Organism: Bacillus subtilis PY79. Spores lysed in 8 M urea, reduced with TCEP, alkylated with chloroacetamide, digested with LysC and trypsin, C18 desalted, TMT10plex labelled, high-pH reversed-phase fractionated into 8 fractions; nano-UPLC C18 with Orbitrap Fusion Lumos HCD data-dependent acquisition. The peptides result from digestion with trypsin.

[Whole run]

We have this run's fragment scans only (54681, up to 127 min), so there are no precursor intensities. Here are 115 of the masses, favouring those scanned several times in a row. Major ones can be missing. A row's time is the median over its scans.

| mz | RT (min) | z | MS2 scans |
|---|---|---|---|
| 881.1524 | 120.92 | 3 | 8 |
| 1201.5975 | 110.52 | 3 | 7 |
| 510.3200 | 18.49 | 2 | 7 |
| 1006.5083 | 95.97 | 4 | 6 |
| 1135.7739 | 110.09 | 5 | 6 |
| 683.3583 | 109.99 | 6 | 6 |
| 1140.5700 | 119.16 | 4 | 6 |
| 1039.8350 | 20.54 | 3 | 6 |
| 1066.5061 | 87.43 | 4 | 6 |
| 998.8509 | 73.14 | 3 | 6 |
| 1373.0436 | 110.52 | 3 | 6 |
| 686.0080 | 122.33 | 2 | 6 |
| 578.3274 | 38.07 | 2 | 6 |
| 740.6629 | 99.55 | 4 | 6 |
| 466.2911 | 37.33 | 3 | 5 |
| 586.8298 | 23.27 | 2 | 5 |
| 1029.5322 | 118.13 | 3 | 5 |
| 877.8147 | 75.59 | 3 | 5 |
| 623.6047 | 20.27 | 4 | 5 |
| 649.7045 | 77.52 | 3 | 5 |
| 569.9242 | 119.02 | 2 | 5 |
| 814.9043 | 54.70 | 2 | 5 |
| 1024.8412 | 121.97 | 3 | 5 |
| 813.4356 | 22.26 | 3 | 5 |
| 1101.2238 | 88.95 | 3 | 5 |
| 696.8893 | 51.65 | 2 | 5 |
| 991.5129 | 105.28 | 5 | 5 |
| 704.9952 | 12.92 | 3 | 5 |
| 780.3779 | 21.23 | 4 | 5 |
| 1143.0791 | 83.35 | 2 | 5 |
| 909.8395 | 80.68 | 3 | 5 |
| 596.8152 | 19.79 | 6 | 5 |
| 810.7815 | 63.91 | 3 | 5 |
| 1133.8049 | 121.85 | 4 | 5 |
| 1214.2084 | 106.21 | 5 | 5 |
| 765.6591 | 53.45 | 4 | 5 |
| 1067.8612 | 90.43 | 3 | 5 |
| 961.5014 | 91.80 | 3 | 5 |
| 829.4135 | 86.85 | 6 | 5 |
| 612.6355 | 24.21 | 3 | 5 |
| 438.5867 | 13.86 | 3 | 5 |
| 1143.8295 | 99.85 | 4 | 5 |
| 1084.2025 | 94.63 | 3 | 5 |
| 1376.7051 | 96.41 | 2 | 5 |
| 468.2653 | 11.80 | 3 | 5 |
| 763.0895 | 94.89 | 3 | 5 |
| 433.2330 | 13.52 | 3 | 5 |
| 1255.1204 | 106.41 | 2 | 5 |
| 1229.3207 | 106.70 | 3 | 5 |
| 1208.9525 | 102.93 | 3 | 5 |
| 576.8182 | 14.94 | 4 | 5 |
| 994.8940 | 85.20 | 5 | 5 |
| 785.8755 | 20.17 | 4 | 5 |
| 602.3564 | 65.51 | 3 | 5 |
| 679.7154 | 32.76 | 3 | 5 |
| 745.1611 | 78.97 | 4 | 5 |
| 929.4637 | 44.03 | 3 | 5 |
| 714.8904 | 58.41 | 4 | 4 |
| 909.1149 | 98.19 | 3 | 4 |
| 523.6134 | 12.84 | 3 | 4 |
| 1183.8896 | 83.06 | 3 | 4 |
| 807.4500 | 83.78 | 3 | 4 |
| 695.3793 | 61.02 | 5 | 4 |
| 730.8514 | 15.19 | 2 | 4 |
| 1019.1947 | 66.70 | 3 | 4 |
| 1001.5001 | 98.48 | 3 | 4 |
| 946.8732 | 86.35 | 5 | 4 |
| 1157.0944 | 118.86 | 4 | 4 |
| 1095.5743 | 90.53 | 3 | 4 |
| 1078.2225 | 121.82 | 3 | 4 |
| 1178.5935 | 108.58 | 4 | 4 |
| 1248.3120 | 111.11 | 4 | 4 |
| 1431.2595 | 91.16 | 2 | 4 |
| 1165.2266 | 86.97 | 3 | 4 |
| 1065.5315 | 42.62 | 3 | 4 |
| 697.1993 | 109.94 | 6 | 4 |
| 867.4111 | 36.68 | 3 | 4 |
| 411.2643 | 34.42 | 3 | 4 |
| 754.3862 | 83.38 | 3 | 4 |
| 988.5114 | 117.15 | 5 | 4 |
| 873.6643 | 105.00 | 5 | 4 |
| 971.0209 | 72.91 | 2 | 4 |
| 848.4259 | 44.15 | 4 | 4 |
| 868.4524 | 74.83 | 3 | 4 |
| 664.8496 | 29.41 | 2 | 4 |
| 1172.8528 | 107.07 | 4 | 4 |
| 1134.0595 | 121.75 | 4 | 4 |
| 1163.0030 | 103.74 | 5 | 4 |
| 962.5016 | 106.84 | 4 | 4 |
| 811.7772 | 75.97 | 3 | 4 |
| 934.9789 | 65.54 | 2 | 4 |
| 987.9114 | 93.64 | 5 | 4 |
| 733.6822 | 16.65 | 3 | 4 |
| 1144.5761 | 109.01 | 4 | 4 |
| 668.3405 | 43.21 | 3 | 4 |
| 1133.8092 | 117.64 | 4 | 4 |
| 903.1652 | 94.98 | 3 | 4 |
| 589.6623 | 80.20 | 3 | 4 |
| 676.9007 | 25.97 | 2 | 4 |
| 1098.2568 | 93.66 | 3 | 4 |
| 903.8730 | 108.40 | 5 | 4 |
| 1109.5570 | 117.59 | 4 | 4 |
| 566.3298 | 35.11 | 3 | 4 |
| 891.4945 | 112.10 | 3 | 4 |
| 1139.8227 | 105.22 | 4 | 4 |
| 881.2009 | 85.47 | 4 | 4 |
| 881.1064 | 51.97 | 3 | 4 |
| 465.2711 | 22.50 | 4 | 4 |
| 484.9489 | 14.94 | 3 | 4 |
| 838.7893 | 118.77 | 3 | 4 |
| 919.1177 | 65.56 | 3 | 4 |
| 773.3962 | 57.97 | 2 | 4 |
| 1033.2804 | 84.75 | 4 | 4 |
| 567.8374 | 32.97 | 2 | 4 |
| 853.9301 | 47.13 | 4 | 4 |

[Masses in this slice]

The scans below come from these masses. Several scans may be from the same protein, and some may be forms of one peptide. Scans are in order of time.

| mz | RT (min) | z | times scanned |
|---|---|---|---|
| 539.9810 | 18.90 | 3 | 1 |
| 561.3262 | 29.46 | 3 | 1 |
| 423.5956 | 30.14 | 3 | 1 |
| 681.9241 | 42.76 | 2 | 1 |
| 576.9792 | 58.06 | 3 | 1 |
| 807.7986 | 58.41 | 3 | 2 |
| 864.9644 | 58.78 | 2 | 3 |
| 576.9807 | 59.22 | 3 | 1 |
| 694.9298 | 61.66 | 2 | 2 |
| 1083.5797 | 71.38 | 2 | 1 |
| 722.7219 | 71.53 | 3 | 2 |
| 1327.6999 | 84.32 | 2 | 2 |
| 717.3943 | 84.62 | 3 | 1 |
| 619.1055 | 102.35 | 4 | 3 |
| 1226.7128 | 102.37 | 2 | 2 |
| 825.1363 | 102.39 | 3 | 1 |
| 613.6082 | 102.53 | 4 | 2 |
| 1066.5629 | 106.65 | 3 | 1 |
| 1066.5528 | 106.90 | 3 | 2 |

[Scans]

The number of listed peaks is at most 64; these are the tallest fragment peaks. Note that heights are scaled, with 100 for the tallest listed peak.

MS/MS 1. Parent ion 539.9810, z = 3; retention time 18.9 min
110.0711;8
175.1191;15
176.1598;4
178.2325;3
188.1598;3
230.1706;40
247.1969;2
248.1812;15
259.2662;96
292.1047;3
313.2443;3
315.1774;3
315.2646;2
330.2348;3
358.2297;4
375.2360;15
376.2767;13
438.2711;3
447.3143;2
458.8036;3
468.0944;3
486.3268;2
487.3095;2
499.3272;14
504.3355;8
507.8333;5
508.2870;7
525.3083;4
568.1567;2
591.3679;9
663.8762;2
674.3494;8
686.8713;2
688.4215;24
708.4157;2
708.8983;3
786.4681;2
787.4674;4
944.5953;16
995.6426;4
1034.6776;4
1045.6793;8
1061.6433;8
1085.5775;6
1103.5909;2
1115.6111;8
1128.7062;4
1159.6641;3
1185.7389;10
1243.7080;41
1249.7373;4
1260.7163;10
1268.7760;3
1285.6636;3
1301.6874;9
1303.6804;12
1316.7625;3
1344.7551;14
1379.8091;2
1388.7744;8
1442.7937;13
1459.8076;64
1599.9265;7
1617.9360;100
Fragment ions:
y1	175.1191
y3	375.2360
y6	674.3494
y9	1159.6641
y10	1260.7163
b1	358.2297
b5	944.5953
b8	1243.7080
b9	1344.7551
b9-18^2	663.8762
a1	330.2348
a9	1316.7625
prec	1617.9360
whole tag	230.1706
Proposed peptide: [+229.1629]-QTGAK[+229.1629]PSDTVR (confidence 0.98)
Protein: Small ribosomal subunit protein bS16 (rpsP, P21474)

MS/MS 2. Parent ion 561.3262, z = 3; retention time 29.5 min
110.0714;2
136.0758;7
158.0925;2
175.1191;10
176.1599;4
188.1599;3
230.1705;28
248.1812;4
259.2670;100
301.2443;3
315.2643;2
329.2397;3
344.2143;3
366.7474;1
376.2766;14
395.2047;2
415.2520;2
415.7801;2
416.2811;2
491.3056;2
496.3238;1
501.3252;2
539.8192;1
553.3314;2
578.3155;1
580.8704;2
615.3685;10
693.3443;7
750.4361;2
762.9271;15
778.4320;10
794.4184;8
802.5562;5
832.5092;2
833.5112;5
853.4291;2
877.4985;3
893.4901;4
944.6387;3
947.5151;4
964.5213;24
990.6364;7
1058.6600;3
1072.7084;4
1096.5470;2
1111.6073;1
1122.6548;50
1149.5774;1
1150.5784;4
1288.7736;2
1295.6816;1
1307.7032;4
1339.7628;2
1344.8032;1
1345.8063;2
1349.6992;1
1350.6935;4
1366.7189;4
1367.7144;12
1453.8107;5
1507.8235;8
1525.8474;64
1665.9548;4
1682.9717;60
Fragment ions:
y1	175.1191
y3	395.2047
b4^2	415.7801
b9	1344.8032
y1-17	158.0925
imm. Y	136.0758
whole tag	230.1705
b9 iso1	1345.8063
Proposed peptide: [+229.1629]-K[+229.1629]SGVIQSEGYR (confidence 0.90)
Protein: Hut operon positive regulatory protein (hutP, P10943)

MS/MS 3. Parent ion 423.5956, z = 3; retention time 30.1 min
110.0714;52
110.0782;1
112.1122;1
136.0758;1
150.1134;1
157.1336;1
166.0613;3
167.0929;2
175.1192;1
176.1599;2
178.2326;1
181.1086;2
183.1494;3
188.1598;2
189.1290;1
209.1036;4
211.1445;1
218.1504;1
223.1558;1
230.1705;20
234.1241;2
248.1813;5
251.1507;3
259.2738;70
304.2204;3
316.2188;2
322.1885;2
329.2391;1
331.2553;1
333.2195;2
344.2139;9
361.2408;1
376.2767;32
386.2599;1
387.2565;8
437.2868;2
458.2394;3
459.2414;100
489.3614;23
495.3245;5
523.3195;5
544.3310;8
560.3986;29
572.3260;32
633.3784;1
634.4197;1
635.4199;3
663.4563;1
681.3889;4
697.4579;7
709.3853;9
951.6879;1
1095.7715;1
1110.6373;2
Fragment ions:
y1	376.2767
y2	489.3614
y3	560.3986
y4	697.4579
b1	344.2139
b2	459.2414
b3	572.3260
b4	709.3853
a1	316.2188
a3	544.3310
a4	681.3889
int(HA-28)	181.1086
int(HA)	209.1036
int(IH-28)	223.1558
int(IH)	251.1507
int(IHA)	322.1885
imm. H	110.0714
whole tag	230.1705
Proposed peptide: [+229.1629]-NDIHAIK[+229.1629] (confidence 0.99)
Protein: Putative phosphohydrolase YueE (yueE, O32098)

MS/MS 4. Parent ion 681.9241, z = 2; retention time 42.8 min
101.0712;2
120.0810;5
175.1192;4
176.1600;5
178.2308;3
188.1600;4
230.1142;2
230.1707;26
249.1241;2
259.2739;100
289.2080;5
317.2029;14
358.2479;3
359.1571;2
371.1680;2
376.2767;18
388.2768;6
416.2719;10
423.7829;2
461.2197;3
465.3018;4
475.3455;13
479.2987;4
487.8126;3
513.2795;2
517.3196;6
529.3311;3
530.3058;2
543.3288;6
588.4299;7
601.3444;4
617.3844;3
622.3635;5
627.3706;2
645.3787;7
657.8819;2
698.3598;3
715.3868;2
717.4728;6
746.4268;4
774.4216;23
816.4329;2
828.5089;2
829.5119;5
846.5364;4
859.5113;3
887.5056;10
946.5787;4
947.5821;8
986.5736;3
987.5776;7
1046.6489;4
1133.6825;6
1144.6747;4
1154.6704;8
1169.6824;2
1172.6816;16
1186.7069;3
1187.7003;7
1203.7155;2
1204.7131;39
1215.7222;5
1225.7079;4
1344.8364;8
Fragment ions:
y1	376.2767
y2	475.3455
y3	588.4299
y4	717.4728
y6	946.5787
b1	317.2029
b2	416.2719
b3	517.3196
b4	645.3787
b5	774.4216
b6	887.5056
b7	986.5736
y5-17	828.5089
b4-18	627.3706
a1	289.2080
a2	388.2768
a4	617.3844
a5	746.4268
a6	859.5113
int(TQE)	359.1571
imm. Q	101.0712
whole tag	230.1707
y5-17 iso1	829.5119
y6 iso1	947.5821
b7 iso1	987.5776
Proposed peptide: [+229.1629]-SVTQEIVK[+229.1629] isolated at M+1 (confidence 0.99)
Protein: Malate dehydrogenase (mdh, P49814)

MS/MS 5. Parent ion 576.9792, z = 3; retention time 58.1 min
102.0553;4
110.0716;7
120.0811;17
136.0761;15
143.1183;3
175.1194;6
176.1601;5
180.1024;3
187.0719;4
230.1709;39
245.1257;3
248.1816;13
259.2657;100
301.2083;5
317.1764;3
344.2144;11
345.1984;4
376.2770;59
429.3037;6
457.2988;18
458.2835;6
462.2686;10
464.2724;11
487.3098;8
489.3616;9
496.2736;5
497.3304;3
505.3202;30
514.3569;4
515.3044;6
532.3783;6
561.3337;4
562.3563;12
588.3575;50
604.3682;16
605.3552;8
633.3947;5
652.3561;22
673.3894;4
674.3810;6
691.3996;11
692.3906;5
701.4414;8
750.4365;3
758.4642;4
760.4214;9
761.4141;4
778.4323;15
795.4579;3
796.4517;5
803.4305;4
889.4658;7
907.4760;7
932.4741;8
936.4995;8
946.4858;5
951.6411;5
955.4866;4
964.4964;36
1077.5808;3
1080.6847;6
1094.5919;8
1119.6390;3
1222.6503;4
Fragment ions:
y1	376.2770
y2	505.3202
y3	652.3561
b1	344.2144
b2	457.2988
b3	604.3682
b4	691.3996
b5	778.4323
b6	907.4760
b7	964.4964
b8	1077.5808
y2-18	487.3098
y3-64	588.3575
y4-64	701.4414
y5-64	758.4642
b4-18	673.3894
b5-18	760.4214
b6-18	889.4658
b7-18	946.4858
a2	429.3037
a5	750.4365
a7	936.4995
int(Q[+0.9840]G)	187.0719
imm. E	102.0553
imm. F	120.0811
whole tag	230.1709
Proposed peptide: [+229.1629]-NLFSSQ[+0.9840]GIM[+15.9949]EK[+229.1629] (confidence 0.99)
Protein: Small ribosomal subunit protein bS16 (rpsP, P21474)

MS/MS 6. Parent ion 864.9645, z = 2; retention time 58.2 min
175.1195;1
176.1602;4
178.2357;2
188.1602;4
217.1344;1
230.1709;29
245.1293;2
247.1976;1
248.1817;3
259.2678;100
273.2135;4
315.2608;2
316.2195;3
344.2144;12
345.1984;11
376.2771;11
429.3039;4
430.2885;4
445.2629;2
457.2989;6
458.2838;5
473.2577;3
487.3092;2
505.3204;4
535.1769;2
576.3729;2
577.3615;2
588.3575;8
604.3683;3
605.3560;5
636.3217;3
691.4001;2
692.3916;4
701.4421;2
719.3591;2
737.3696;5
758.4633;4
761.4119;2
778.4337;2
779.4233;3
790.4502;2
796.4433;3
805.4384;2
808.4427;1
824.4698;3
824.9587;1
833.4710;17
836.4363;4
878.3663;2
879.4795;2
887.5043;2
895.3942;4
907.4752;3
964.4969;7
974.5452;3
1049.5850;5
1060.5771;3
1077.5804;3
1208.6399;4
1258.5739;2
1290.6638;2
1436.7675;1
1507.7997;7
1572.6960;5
Same neutral mass as scan 5, at another charge and at about the same time. A modification may sit on another residue here, which would move the fragments between the two sites. Shared peaks include scan 5's b6, b7, b8, y1 and y2.
Fragment ions:
y1	376.2771
y2	505.3204
b1	345.1984
b2	458.2838
b3	605.3560
b5	779.4233
b6	907.4752
b7	964.4969
b8	1077.5804
y2-18	487.3092
y3-64	588.3575
y4-64	701.4421
y5-64	758.4633
y5-17	805.4384
b5-18	761.4119
a2	430.2885
a3	577.3615
a6	879.4795
a8	1049.5850
whole tag	230.1709
Proposed peptide: [+229.1629]-N[+0.9840]LFSSQGIM[+15.9949]EK[+229.1629] (confidence 0.50); [+229.1629]-NLFSSQ[+0.9840]GIM[+15.9949]EK[+229.1629] (confidence 0.45)
Protein: Small ribosomal subunit protein bS16 (rpsP, P21474)

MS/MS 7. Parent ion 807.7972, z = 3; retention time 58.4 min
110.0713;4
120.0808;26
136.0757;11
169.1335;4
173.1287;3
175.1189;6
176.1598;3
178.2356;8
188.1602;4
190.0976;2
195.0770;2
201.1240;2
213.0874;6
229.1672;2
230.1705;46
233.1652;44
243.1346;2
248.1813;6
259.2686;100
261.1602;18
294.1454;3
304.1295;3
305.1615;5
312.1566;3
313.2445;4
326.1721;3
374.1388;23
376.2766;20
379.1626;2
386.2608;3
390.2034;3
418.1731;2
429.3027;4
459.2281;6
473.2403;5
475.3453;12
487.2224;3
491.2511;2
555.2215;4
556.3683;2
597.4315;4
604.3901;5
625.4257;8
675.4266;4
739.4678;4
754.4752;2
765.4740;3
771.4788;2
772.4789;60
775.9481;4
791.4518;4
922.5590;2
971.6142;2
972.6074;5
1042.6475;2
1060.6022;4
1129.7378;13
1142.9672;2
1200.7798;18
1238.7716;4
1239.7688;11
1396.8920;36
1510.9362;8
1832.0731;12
Fragment ions:
y1	376.2766
y2	475.3453
y3	604.3901
y4	675.4266
y5	772.4789
y6	1129.7378
y7	1200.7798
y9	1396.8920
y10	1510.9362
y13	1832.0731
b2	261.1602
b3	390.2034
b4	491.2511
y5-18	754.4752
y6-18^2	556.3683
b4-18	473.2403
a2	233.1652
int(TV-28)	173.1287
int(TV)	201.1240
int(IE)	243.1346
int(TYN)	379.1626
int(AK[+229.1629])	429.3027
int(PVAK[+229.1629])	625.4257
imm. F	120.0808
imm. Y	136.0757
whole tag	230.1705
Proposed peptide: FIETVGTYNPVAK[+229.1629]PAEVK[+229.1629] (confidence 0.99)
Protein: Small ribosomal subunit protein bS16 (rpsP, P21474)

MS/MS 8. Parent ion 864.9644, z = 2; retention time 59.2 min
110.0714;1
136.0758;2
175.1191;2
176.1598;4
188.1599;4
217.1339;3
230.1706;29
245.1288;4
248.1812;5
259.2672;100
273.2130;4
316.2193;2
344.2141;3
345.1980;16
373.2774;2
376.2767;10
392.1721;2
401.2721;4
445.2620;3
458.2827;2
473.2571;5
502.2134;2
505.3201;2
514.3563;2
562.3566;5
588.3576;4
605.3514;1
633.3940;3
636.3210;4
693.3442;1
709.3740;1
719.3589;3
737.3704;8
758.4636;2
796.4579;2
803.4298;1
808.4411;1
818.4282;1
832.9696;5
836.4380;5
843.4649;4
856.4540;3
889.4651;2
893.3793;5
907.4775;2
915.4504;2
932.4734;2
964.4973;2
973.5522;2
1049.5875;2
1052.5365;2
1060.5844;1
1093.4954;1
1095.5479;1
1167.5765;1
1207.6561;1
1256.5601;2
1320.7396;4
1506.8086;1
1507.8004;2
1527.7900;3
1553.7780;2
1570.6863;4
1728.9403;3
The same neutral mass as scan 5, in a different charge state. A modification may sit on another residue here, which would move the fragments between the two sites. Recurring here: that scan's b6, b7, y1 and y2.
Fragment ions:
y1	376.2767
y2	505.3201
b1	345.1980
b2	458.2827
b3	605.3514
b6	907.4775
b7	964.4973
y3-64	588.3576
y5-64	758.4636
y7-64	973.5522
y8-64	1060.5844
y9-64	1207.6561
y10-64	1320.7396
b6-18	889.4651
prec-64^2	832.9696
prec-17^2	856.4540
prec	1728.9403
whole tag	230.1706
Proposed peptide: [+229.1629]-N[+0.9840]LFSSQGIM[+15.9949]EK[+229.1629] (confidence 0.85)
Protein: Small ribosomal subunit protein bS16 (rpsP, P21474)

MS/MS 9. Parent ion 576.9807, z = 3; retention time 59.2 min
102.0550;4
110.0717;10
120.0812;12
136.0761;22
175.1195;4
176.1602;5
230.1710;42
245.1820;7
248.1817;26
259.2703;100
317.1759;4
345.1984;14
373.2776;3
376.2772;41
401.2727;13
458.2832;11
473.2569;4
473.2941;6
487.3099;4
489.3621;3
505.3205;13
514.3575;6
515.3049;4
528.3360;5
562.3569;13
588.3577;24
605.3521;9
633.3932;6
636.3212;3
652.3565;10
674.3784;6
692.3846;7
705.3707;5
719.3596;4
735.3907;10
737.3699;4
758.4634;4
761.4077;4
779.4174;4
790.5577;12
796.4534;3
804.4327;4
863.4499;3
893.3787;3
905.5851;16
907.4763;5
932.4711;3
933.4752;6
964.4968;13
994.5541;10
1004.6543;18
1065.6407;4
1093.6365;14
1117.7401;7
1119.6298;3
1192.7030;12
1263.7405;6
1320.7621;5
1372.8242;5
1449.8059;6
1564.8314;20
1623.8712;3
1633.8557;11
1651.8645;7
Same precursor as scan 5. A modification may sit on another residue here, which would move the fragments between the two sites. The peaks in common include that scan's b6, b7, y1, y2 and y3.
Fragment ions:
y1	376.2772
y2	505.3205
y3	652.3565
b1	345.1984
b2	458.2832
b3	605.3521
b4	692.3846
b5	779.4174
b6	907.4763
b7	964.4968
y2-18	487.3099
y3-64	588.3577
y5-64	758.4634
b4-18	674.3784
b5-18	761.4077
imm. E	102.0550
imm. F	120.0812
whole tag	230.1710
Proposed peptide: [+229.1629]-N[+0.9840]LFSSQGIM[+15.9949]EK[+229.1629] (confidence 0.99)
Protein: Small ribosomal subunit protein bS16 (rpsP, P21474)

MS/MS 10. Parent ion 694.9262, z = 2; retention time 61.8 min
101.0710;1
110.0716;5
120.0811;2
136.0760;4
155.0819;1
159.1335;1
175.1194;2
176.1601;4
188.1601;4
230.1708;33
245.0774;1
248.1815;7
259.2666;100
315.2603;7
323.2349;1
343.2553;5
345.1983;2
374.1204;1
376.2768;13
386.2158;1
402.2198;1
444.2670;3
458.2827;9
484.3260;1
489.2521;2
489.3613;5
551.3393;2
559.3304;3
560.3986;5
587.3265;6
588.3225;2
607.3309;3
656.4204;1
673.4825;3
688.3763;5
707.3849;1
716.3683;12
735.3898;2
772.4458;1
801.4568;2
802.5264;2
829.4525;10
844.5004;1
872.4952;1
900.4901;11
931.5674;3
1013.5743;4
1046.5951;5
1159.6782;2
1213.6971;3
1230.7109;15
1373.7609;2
Fragment ions:
y1	376.2768
y2	489.3613
y3	560.3986
y4	673.4825
y5	802.5264
y6	931.5674
y7	1046.5951
b1	343.2553
b2	458.2827
b3	587.3265
b4	716.3683
b5	829.4525
b6	900.4901
b7	1013.5743
a1	315.2603
a3	559.3304
a4	688.3763
a5	801.4568
a6	872.4952
int(DEE)	374.1204
whole tag	230.1708
Proposed peptide: [+229.1629]-IDEELALK[+229.1629] (confidence 0.99)
Protein: Small ribosomal subunit protein bS16 (rpsP, P21474)

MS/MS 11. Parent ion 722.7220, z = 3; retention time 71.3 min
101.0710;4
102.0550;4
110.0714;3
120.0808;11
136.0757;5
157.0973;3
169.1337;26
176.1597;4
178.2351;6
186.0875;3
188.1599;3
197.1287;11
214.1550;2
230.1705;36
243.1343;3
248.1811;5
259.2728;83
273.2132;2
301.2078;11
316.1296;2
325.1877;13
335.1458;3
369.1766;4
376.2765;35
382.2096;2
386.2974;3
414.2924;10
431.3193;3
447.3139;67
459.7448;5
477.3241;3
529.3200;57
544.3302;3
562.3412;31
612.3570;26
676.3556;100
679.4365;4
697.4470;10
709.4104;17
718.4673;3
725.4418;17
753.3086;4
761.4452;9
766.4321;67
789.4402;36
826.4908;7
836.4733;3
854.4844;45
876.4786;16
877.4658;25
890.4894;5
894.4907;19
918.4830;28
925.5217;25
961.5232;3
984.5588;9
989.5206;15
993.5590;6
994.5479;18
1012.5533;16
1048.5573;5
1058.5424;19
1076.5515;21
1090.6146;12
Fragment ions:
y1	376.2765
y2	447.3139
y3	562.3412
y4	709.4104
y5	766.4321
y6	894.4907
y7	993.5590
y8	1090.6146
b1	301.2078
b2	414.2924
b3	529.3200
b4	676.3556
b5	789.4402
b6	918.4830
b7	989.5206
b8	1076.5515
y3-18	544.3302
y6-18	876.4786
y6-17	877.4658
b4-64	612.3570
b5-64	725.4418
b6-64	854.4844
b7-64	925.5217
b8-64	1012.5533
b8-18	1058.5424
a1	273.2132
a2	386.2974
a5	761.4452
a6	890.4894
a7	961.5232
a8	1048.5573
int(PV-28)	169.1337
int(QG)	186.0875
int(PV)	197.1287
int(LE)	243.1343
int(PVQ)	325.1877
int(PVQG)	382.2096
imm. Q	101.0710
imm. E	102.0550
imm. F	120.0808
whole tag	230.1705
Proposed peptide: [+229.1629]-ALDM[+15.9949]LEASPVQGFDAK[+229.1629] (confidence 0.99)
Protein: Malate dehydrogenase (mdh, P49814)

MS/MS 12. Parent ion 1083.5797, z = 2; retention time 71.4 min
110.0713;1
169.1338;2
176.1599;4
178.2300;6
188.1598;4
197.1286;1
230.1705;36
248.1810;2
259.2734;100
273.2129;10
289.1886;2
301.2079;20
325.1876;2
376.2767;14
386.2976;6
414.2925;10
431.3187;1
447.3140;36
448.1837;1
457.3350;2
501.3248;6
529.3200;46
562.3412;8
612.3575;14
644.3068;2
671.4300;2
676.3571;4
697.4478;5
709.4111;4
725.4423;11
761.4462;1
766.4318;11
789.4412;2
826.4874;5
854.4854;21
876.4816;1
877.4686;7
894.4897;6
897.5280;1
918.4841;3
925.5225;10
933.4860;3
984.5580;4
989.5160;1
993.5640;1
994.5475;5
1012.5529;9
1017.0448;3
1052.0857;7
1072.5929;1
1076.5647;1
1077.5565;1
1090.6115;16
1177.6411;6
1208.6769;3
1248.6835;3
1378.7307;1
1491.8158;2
Same neutral mass as scan 11, at another charge and at about the same time. The peaks in common include scan 11's y1, y2, y3, y4, y5, y6, y7 and y8.
Fragment ions:
y1	376.2767
y2	447.3140
y3	562.3412
y4	709.4111
y5	766.4318
y6	894.4897
y7	993.5640
y8	1090.6115
y9	1177.6411
y10	1248.6835
y15^2	933.4860
b1	301.2079
b2	414.2925
b3	529.3200
b4	676.3571
b5	789.4412
b6	918.4841
b7	989.5160
y6-18	876.4816
y6-17	877.4686
y8-18	1072.5929
b4-64	612.3575
b5-64	725.4423
b6-64	854.4854
b7-64	925.5225
b8-64	1012.5529
b10-64	1208.6769
a1	273.2129
a2	386.2976
a3	501.3248
a5	761.4462
int(PV-28)	169.1338
int(PV)	197.1286
int(PVQ)	325.1876
int(QGFD)	448.1837
int(PVQGFD)	644.3068
whole tag	230.1705
Proposed peptide: [+229.1629]-ALDM[+15.9949]LEASPVQGFDAK[+229.1629] (confidence 0.99)
Protein: Malate dehydrogenase (mdh, P49814)

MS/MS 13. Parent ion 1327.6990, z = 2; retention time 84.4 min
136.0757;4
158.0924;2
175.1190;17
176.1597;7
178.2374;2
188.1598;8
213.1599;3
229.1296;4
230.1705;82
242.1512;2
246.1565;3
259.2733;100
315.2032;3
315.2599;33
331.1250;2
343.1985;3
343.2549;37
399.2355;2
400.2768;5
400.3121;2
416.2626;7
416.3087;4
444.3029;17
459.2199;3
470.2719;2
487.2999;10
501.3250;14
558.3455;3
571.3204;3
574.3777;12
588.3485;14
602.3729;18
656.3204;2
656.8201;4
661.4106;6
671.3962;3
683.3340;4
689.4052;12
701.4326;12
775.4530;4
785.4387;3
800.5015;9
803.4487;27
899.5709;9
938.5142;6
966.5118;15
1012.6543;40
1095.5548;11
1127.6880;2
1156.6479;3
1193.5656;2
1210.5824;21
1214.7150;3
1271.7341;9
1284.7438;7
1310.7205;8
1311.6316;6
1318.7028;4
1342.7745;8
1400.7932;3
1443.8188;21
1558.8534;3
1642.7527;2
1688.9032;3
Fragment ions:
y1	175.1190
y2	246.1565
y4	416.2626
y5	487.2999
y6	588.3485
y7	701.4326
y8	800.5015
y9	899.5709
y10	1012.6543
y11	1127.6880
y12	1214.7150
y13	1271.7341
y14	1342.7745
y15	1443.8188
y16	1558.8534
b1	343.2549
b2	444.3029
b3	501.3250
b4	602.3729
b5	689.4052
b6	803.4487
b7	966.5118
b8	1095.5548
b9	1210.5824
b10	1311.6316
y1-17	158.0924
y2-17	229.1296
y4-17	399.2355
y5-17	470.2719
y6-17	571.3204
b5-18	671.3962
b6-18	785.4387
b9-17	1193.5656
a1	315.2599
a2	416.3087
a4	574.3777
a5	661.4106
a6	775.4530
a7	938.5142
int(IV)	213.1599
int(AGI)	242.1512
int(AGSD)	331.1250
int(ITAG)	343.1985
imm. Y	136.0757
whole tag	230.1705
Proposed peptide: [+229.1629]-ITGTSNYEDTAGSDIVVITAGIAR isolated at M+1 (confidence 0.99)
Protein: Malate dehydrogenase (mdh, P49814)

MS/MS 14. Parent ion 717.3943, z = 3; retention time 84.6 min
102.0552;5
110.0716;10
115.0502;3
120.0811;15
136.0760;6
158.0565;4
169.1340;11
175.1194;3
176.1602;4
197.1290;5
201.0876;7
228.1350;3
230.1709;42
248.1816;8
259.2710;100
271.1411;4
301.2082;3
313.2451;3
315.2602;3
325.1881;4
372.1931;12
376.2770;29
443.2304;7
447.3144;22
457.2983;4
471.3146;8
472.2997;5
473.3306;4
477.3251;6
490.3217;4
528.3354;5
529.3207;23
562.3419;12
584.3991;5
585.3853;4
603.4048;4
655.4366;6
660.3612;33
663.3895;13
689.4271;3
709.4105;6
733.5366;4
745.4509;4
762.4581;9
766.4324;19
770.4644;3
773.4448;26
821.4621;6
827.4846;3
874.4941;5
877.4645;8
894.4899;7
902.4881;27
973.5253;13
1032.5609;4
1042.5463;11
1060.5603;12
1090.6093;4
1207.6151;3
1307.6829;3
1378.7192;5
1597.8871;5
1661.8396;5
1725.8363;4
Relative to scan 11, this peptide measures about 15.98 Da lighter. The peaks in common include scan 11's b3, y1, y2, y3, y4, y5, y6 and y8. Shifted by that mass: scan 11's b4 to 660.3612, b5 to 773.4448, b6 to 902.4881, b7 to 973.5253, b8 to 1060.5603.
Fragment ions:
y1	376.2770
y2	447.3144
y3	562.3419
y4	709.4105
y5	766.4324
y6	894.4899
y8	1090.6093
b1	301.2082
b3	529.3207
b4	660.3612
b5	773.4448
b6	902.4881
b7	973.5253
b8	1060.5603
y6-17	877.4645
b8-18	1042.5463
a5	745.4509
a6	874.4941
a8	1032.5609
int(PV-28)	169.1340
int(PV)	197.1290
int(EA)	201.0876
int(VQ)	228.1350
int(PVQ)	325.1881
imm. E	102.0552
imm. F	120.0811
whole tag	230.1709
Proposed peptide: [+229.1629]-ALDMLEASPVQGFDAK[+229.1629] (confidence 0.90)
Protein: Malate dehydrogenase (mdh, P49814)

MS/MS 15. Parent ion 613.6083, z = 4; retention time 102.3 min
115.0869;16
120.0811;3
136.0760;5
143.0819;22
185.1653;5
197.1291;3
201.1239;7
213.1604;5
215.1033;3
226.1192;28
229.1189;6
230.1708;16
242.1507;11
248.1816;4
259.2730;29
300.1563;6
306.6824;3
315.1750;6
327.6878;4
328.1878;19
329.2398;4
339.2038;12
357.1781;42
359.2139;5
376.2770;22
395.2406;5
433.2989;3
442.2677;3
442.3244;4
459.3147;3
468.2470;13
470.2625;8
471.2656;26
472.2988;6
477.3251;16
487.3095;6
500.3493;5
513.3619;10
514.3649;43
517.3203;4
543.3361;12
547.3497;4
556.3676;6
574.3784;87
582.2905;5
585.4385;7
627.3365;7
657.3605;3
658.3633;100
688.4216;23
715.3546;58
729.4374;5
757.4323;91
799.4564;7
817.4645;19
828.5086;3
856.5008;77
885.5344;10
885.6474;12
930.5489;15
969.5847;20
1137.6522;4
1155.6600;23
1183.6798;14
Fragment ions:
y1	376.2770
y2	477.3251
y3	574.3784
y4	688.4216
y5	817.4645
y6	930.5489
y8	1155.6600
b1	359.2139
b2	472.2988
b3	543.3361
b4	658.3633
b5	757.4323
b6	856.5008
b7	969.5847
b9	1183.6798
y2-18	459.3147
y3-18	556.3676
y5-18	799.4564
y8-18	1137.6522
a5	729.4374
a6	828.5086
int(VL-28)	185.1653
int(DI-28)	201.1239
int(VL)	213.1604
int(DV)	215.1033
int(PQ)	226.1192
int(DI)	229.1189
int(QL)	242.1507
int(LAD)	300.1563
int(LVD)	328.1878
int(IPQ)	339.2038
int(LEN)	357.1781
int(PQLE)	468.2470
int(PQLEN)	582.2905
whole tag	230.1708
Proposed peptide: [+229.1629]-ELADVVLVDIPQLENPTK[+229.1629] (confidence 0.99)
Protein: Malate dehydrogenase (mdh, P49814)

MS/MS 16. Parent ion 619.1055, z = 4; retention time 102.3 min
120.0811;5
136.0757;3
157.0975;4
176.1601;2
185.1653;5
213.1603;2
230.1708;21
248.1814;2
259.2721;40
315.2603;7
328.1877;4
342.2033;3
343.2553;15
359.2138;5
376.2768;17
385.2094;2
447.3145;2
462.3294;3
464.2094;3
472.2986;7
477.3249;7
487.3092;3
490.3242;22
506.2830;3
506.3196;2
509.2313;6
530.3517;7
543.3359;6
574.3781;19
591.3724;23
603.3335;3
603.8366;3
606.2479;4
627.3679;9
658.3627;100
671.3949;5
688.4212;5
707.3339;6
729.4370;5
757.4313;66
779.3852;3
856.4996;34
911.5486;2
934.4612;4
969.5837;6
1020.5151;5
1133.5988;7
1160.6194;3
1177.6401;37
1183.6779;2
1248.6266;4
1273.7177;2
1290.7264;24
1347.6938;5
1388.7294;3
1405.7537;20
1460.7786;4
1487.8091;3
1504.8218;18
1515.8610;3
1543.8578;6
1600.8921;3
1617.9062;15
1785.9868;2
Compared with scan 15, this peptide measures about 21.99 Da heavier. Recurring here: that scan's b5, b6, b7, b9, y1, y2, y3 and y4. Moved by the same mass: that scan's y8 to 1177.6401.
Fragment ions:
y1	376.2768
y2	477.3249
y3	574.3781
y4	688.4212
y8	1177.6401
y9	1290.7264
y10	1405.7537
y11	1504.8218
y12	1617.9062
b1	359.2138
b2	472.2986
b3	543.3359
b4	658.3627
b5	757.4313
b6	856.4996
b7	969.5837
b9	1183.6779
b14	1785.9868
y4-17	671.3949
y8-17	1160.6194
y10-17	1388.7294
y11-17	1487.8091
y12-17	1600.8921
a5	729.4370
int(VL-28)	185.1653
int(VL)	213.1603
int(LVD)	328.1877
int(ADVV)	385.2094
whole tag	230.1708
Proposed peptide: [+229.1629]-ELADVVLVDIPQLENPTK[+229.1629] + a sodium ion in place of a proton (+21.982 Da) (site open) (confidence 0.90)
Protein: Malate dehydrogenase (mdh, P49814)

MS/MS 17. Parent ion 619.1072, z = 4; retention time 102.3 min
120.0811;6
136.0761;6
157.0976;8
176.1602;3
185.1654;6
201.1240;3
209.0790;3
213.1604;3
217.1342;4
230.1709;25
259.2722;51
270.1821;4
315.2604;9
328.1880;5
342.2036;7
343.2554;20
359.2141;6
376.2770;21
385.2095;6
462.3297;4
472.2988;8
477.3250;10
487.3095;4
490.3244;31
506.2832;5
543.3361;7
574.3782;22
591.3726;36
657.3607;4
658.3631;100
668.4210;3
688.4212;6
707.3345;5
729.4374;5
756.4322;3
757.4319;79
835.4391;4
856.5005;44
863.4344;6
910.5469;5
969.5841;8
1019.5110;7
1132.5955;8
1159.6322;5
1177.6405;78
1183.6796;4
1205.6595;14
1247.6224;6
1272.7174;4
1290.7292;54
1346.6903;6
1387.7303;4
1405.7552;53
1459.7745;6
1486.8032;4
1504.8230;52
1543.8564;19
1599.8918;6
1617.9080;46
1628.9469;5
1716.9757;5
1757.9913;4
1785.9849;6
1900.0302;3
The same precursor as scan 16 and at about the same time. Shared peaks include that scan's y2, y3, y4, y8, y9, y10, y11 and y12.
Fragment ions:
y1	376.2770
y2	477.3250
y3	574.3782
y4	688.4212
y8	1177.6405
y9	1290.7292
y10	1405.7552
y11	1504.8230
y12	1617.9080
y13	1716.9757
b1	359.2141
b2	472.2988
b3	543.3361
b4	658.3631
b5	757.4319
b6	856.5005
b7	969.5841
b9	1183.6796
b14	1785.9849
b15	1900.0302
y8-18	1159.6322
y9-18	1272.7174
y11-18	1486.8032
y12-18	1599.8918
a5	729.4374
a14	1757.9913
int(VL-28)	185.1654
int(VL)	213.1604
int(LVD)	328.1880
int(ADVV)	385.2095
whole tag	230.1709
Proposed peptide: [+229.1629]-ELADVVLVDIPQLENPTK[+229.1629] and a sodium ion in place of a proton (+21.982 Da), position not fixed by the fragments (confidence 0.90)
Protein: Malate dehydrogenase (mdh, P49814)

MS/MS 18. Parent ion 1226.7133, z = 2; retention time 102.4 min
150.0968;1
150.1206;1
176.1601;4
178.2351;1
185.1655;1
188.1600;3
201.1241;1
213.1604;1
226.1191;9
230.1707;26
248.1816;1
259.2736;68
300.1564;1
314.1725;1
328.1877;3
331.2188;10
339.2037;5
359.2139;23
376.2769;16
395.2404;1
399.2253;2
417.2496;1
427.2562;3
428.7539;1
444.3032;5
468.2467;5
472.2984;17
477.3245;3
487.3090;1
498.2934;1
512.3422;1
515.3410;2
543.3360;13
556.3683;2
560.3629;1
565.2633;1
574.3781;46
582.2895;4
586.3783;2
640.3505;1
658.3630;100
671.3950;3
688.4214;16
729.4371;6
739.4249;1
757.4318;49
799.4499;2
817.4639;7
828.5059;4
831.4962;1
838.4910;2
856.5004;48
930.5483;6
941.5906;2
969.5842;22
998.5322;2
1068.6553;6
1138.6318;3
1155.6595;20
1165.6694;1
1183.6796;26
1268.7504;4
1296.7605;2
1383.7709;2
Fragment ions:
y1	376.2769
y2	477.3245
y3	574.3781
y4	688.4214
y5	817.4639
y6	930.5483
y8	1155.6595
y9	1268.7504
y10	1383.7709
b1	359.2139
b2	472.2984
b3	543.3360
b4	658.3630
b5	757.4318
b6	856.5004
b7	969.5842
b8	1068.6553
b9	1183.6796
b10	1296.7605
y3-18	556.3683
y4-17	671.3950
y5-18	799.4499
y8-17	1138.6318
b4-18	640.3505
b5-18	739.4249
b6-18	838.4910
b9-18	1165.6694
a1	331.2188
a2	444.3032
a3	515.3410
a5	729.4371
a6	828.5059
a7	941.5906
int(VL-28)	185.1655
int(VL)	213.1604
int(PQ)	226.1191
int(LAD)	300.1564
int(DVV)	314.1725
int(LVD)	328.1877
int(IPQ)	339.2037
int(LADV)	399.2253
int(DVVL)	427.2562
int(PQLE)	468.2467
int(PQLEN)	582.2895
whole tag	230.1707
Proposed peptide: [+229.1629]-ELADVVLVDIPQLENPTK[+229.1629] isolated at M+1 (confidence 0.99)
Protein: Malate dehydrogenase (mdh, P49814)

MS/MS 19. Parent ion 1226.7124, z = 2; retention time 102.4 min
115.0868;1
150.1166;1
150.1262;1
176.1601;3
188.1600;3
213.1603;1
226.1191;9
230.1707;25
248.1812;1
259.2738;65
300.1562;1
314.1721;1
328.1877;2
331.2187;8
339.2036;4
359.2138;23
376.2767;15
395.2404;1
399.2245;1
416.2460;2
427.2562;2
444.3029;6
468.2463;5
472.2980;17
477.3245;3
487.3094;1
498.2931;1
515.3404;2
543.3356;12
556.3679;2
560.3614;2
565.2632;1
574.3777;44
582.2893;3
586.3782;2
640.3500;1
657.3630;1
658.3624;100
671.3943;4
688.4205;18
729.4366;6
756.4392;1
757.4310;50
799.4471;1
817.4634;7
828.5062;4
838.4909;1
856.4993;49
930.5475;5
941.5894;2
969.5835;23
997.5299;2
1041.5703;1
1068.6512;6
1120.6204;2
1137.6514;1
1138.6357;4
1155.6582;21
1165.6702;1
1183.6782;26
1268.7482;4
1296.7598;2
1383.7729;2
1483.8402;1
Fragment ions:
y1	376.2767
y2	477.3245
y3	574.3777
y4	688.4205
y5	817.4634
y6	930.5475
y8	1155.6582
y9	1268.7482
y10	1383.7729
b1	359.2138
b2	472.2980
b3	543.3356
b4	658.3624
b5	757.4310
b6	856.4993
b7	969.5835
b8	1068.6512
b9	1183.6782
b10	1296.7598
y3-18	556.3679
y4-17	671.3943
y5-18	799.4471
y7-17	1041.5703
y8-18	1137.6514
y8-17	1138.6357
b4-18	640.3500
b6-18	838.4909
b9-18	1165.6702
a1	331.2187
a2	444.3029
a3	515.3404
a5	729.4366
a6	828.5062
a7	941.5894
int(VL)	213.1603
int(PQ)	226.1191
int(LAD)	300.1562
int(DVV)	314.1721
int(LVD)	328.1877
int(IPQ)	339.2036
int(LADV)	399.2245
int(DVVL)	427.2562
int(PQLE)	468.2463
int(PQLEN)	582.2893
whole tag	230.1707
Proposed peptide: [+229.1629]-ELADVVLVDIPQLENPTK[+229.1629] isolated at M+1 (confidence 0.99)
Protein: Malate dehydrogenase (mdh, P49814)

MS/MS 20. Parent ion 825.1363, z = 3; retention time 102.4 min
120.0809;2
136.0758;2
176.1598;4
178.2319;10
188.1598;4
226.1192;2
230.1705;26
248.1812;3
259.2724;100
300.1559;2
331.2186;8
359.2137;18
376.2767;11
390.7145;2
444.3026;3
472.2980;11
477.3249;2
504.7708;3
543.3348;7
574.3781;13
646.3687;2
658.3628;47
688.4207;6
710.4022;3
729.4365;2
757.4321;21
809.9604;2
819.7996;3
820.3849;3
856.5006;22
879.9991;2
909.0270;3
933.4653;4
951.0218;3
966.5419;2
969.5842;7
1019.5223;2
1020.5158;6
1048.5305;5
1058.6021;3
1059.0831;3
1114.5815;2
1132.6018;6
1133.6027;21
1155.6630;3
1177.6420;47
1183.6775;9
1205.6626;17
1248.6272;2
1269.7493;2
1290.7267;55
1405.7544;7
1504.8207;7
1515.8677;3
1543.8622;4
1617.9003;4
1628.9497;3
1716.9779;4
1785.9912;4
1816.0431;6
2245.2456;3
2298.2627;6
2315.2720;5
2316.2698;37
The same neutral mass as scan 16, in a different charge state and at about the same time. A modification may sit on another residue here, which would move the fragments between the two sites. The peaks in common include that scan's b14, y1, y2, y3, y4, y10, y11 and y12.
Fragment ions:
y1	376.2767
y2	477.3249
y3	574.3781
y4	688.4207
y7	1058.6021
y8	1155.6630
y10	1405.7544
y11	1504.8207
y12	1617.9003
y13	1716.9779
y14	1816.0431
b1	359.2137
b2	472.2980
b3	543.3348
b4	658.3628
b5	757.4321
b6	856.5006
b7	969.5842
b9	1205.6626
b12	1543.8622
b14	1785.9912
a1	331.2186
a2	444.3026
a5	729.4365
a12	1515.8677
int(LAD)	300.1559
whole tag	230.1705
Proposed peptide: [+229.1629]-ELADVVLVDIPQLENPTK[+229.1629] with a sodium ion in place of a proton (+21.982 Da) (unlocalised) (confidence 0.90)
Protein: Malate dehydrogenase (mdh, P49814)

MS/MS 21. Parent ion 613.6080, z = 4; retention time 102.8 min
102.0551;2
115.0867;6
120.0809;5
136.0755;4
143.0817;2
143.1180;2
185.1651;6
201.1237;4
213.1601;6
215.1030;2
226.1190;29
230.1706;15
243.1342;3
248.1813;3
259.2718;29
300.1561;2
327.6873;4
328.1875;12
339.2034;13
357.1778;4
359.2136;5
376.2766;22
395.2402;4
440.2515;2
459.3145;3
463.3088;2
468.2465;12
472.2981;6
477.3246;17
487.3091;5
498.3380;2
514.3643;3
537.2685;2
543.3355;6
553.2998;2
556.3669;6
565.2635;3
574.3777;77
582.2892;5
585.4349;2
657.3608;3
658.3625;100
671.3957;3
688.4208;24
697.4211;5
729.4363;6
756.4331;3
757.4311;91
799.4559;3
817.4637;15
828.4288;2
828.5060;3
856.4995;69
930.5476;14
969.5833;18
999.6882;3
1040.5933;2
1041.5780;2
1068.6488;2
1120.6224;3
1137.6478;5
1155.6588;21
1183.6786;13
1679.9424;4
Same precursor as scan 15. Recurring here: scan 15's b9, y1, y2, y3, y4, y5, y6 and y8.
Fragment ions:
y1	376.2766
y2	477.3246
y3	574.3777
y4	688.4208
y5	817.4637
y6	930.5476
y8	1155.6588
b1	359.2136
b2	472.2981
b3	543.3355
b4	658.3625
b5	757.4311
b6	856.4995
b7	969.5833
b8	1068.6488
b9	1183.6786
y2-18	459.3145
y3-18	556.3669
y4-17	671.3957
y5-18	799.4559
y7-18	1040.5933
y7-17	1041.5780
y8-18	1137.6478
a5	729.4363
a6	828.5060
int(VL-28)	185.1651
int(VL)	213.1601
int(DV)	215.1030
int(PQ)	226.1190
int(LE)	243.1342
int(LAD)	300.1561
int(LVD)	328.1875
int(IPQ)	339.2034
int(LEN)	357.1778
int(PQLE)	468.2465
int(PQLEN)	582.2892
imm. E	102.0551
whole tag	230.1706
Proposed peptide: [+229.1629]-ELADVVLVDIPQLENPTK[+229.1629] (confidence 0.99)
Protein: Malate dehydrogenase (mdh, P49814)

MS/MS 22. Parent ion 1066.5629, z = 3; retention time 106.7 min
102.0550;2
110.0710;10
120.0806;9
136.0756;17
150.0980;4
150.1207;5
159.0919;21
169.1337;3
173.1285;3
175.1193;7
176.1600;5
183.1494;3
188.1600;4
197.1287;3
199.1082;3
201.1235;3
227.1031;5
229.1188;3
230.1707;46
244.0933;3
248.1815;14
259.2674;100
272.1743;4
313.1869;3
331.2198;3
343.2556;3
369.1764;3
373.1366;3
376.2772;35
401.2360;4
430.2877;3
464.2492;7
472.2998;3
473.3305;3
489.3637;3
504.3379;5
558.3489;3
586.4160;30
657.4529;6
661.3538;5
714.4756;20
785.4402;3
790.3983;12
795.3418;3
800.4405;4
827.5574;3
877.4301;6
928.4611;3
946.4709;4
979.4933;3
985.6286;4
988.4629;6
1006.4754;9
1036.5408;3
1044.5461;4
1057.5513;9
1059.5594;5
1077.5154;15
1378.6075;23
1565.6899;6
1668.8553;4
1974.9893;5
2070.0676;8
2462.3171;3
Fragment ions:
y1	376.2772
y2	489.3637
y3	586.4160
y4	657.4529
y5	714.4756
y6	827.5574
y8	985.6286
b2	401.2360
b4	661.3538
b5	790.3983
b6	877.4301
b7	1006.4754
b8	1077.5154
b11	1378.6075
b7-18	988.4629
int(AEGD)	373.1366
imm. E	102.0550
imm. Y	136.0756
imm. W	159.0919
whole tag	230.1707
Proposed peptide: [+229.1629]-GNPYESEAEGDWIAVSLYGTIGAPIK[+229.1629] isolated at M+2 (confidence 0.99)
Protein: Hut operon positive regulatory protein (hutP, P10943)

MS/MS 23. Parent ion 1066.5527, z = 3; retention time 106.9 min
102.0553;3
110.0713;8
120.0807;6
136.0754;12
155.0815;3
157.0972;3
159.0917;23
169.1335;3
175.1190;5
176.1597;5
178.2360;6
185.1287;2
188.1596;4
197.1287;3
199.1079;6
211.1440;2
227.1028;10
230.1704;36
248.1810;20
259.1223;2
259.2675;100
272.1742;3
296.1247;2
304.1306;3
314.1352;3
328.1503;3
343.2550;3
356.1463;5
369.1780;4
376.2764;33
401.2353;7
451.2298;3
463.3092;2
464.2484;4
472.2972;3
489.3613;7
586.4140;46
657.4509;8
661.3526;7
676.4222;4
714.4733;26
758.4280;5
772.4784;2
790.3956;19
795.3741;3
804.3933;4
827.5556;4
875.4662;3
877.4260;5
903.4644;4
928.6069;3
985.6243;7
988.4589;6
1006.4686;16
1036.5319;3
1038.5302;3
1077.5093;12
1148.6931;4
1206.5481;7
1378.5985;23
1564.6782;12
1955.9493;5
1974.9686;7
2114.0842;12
Fragment ions:
y1	376.2764
y2	489.3613
y3	586.4140
y4	657.4509
y5	714.4733
y6	827.5556
y7	928.6069
y8	985.6243
y9	1148.6931
b2	401.2353
b4	661.3526
b5	790.3956
b6	877.4260
b7	1006.4686
b8	1077.5093
b9	1206.5481
b11	1378.5985
b12	1564.6782
b7-18	988.4589
int(IA)	185.1287
int(PI)	211.1440
imm. E	102.0553
imm. Y	136.0754
imm. W	159.0917
whole tag	230.1704
Proposed peptide: [+229.1629]-GNPYESEAEGDWIAVSLYGTIGAPIK[+229.1629] isolated at M+2 (confidence 0.90)
Protein: Hut operon positive regulatory protein (hutP, P10943)

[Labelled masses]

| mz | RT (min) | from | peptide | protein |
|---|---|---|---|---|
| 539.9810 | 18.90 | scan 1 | [+229.1629]-QTGAK[+229.1629]PSDTVR | rpsP |
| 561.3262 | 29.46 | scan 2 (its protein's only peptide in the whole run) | [+229.1629]-K[+229.1629]SGVIQSEGYR | hutP (rests on one peptide) |
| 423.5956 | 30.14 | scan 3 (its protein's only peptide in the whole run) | [+229.1629]-NDIHAIK[+229.1629] | yueE (rests on one peptide) |
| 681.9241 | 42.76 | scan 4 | [+229.1629]-SVTQEIVK[+229.1629] isolated at M+1 | mdh |
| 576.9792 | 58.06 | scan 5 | [+229.1629]-NLFSSQ[+0.9840]GIM[+15.9949]EK[+229.1629] | rpsP |
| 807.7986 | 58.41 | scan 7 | FIETVGTYNPVAK[+229.1629]PAEVK[+229.1629] | rpsP |
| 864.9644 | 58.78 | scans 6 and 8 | [+229.1629]-N[+0.9840]LFSSQGIM[+15.9949]EK[+229.1629] | rpsP |
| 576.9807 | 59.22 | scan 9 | [+229.1629]-N[+0.9840]LFSSQGIM[+15.9949]EK[+229.1629] | rpsP |
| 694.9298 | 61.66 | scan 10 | [+229.1629]-IDEELALK[+229.1629] | rpsP |
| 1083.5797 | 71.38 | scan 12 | [+229.1629]-ALDM[+15.9949]LEASPVQGFDAK[+229.1629] | mdh |
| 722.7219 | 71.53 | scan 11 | [+229.1629]-ALDM[+15.9949]LEASPVQGFDAK[+229.1629] | mdh |
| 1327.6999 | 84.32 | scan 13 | [+229.1629]-ITGTSNYEDTAGSDIVVITAGIAR isolated at M+1 | mdh |
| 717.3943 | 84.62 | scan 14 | [+229.1629]-ALDMLEASPVQGFDAK[+229.1629] | mdh |
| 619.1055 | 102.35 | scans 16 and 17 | [+229.1629]-ELADVVLVDIPQLENPTK[+229.1629] with a sodium ion in place of a proton (+21.982 Da) (unlocalised) | mdh |
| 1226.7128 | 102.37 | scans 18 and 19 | [+229.1629]-ELADVVLVDIPQLENPTK[+229.1629] isolated at M+1 | mdh |
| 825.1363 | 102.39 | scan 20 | [+229.1629]-ELADVVLVDIPQLENPTK[+229.1629], carrying a sodium ion in place of a proton (+21.982 Da) at an undetermined site | mdh |
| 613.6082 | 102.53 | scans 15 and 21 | [+229.1629]-ELADVVLVDIPQLENPTK[+229.1629] | mdh |
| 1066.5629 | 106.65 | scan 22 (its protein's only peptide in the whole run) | [+229.1629]-GNPYESEAEGDWIAVSLYGTIGAPIK[+229.1629] isolated at M+2 | hutP (rests on one peptide) |
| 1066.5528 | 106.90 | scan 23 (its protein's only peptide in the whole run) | [+229.1629]-GNPYESEAEGDWIAVSLYGTIGAPIK[+229.1629] isolated at M+2 | hutP (rests on one peptide) |

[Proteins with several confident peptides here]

- Scans 1, 5, 6, 7, 8, 9 and 10: 4 peptides of Small ribosomal subunit protein bS16 (rpsP, P21474). These scans cover residues 33-58 and 61-82 of its 90 residues.
- Scans 2, 22 and 23: 2 peptides of Hut operon positive regulatory protein (hutP, P10943). These scans cover residues 60-70 and 109-134 of its 148 residues.
- Scans 4, 11, 12, 13, 14, 15, 16, 17, 18, 19, 20 and 21: 4 peptides of Malate dehydrogenase (mdh, P49814). These scans cover residues 28-45, 48-87 and 106-113 of its 312 residues.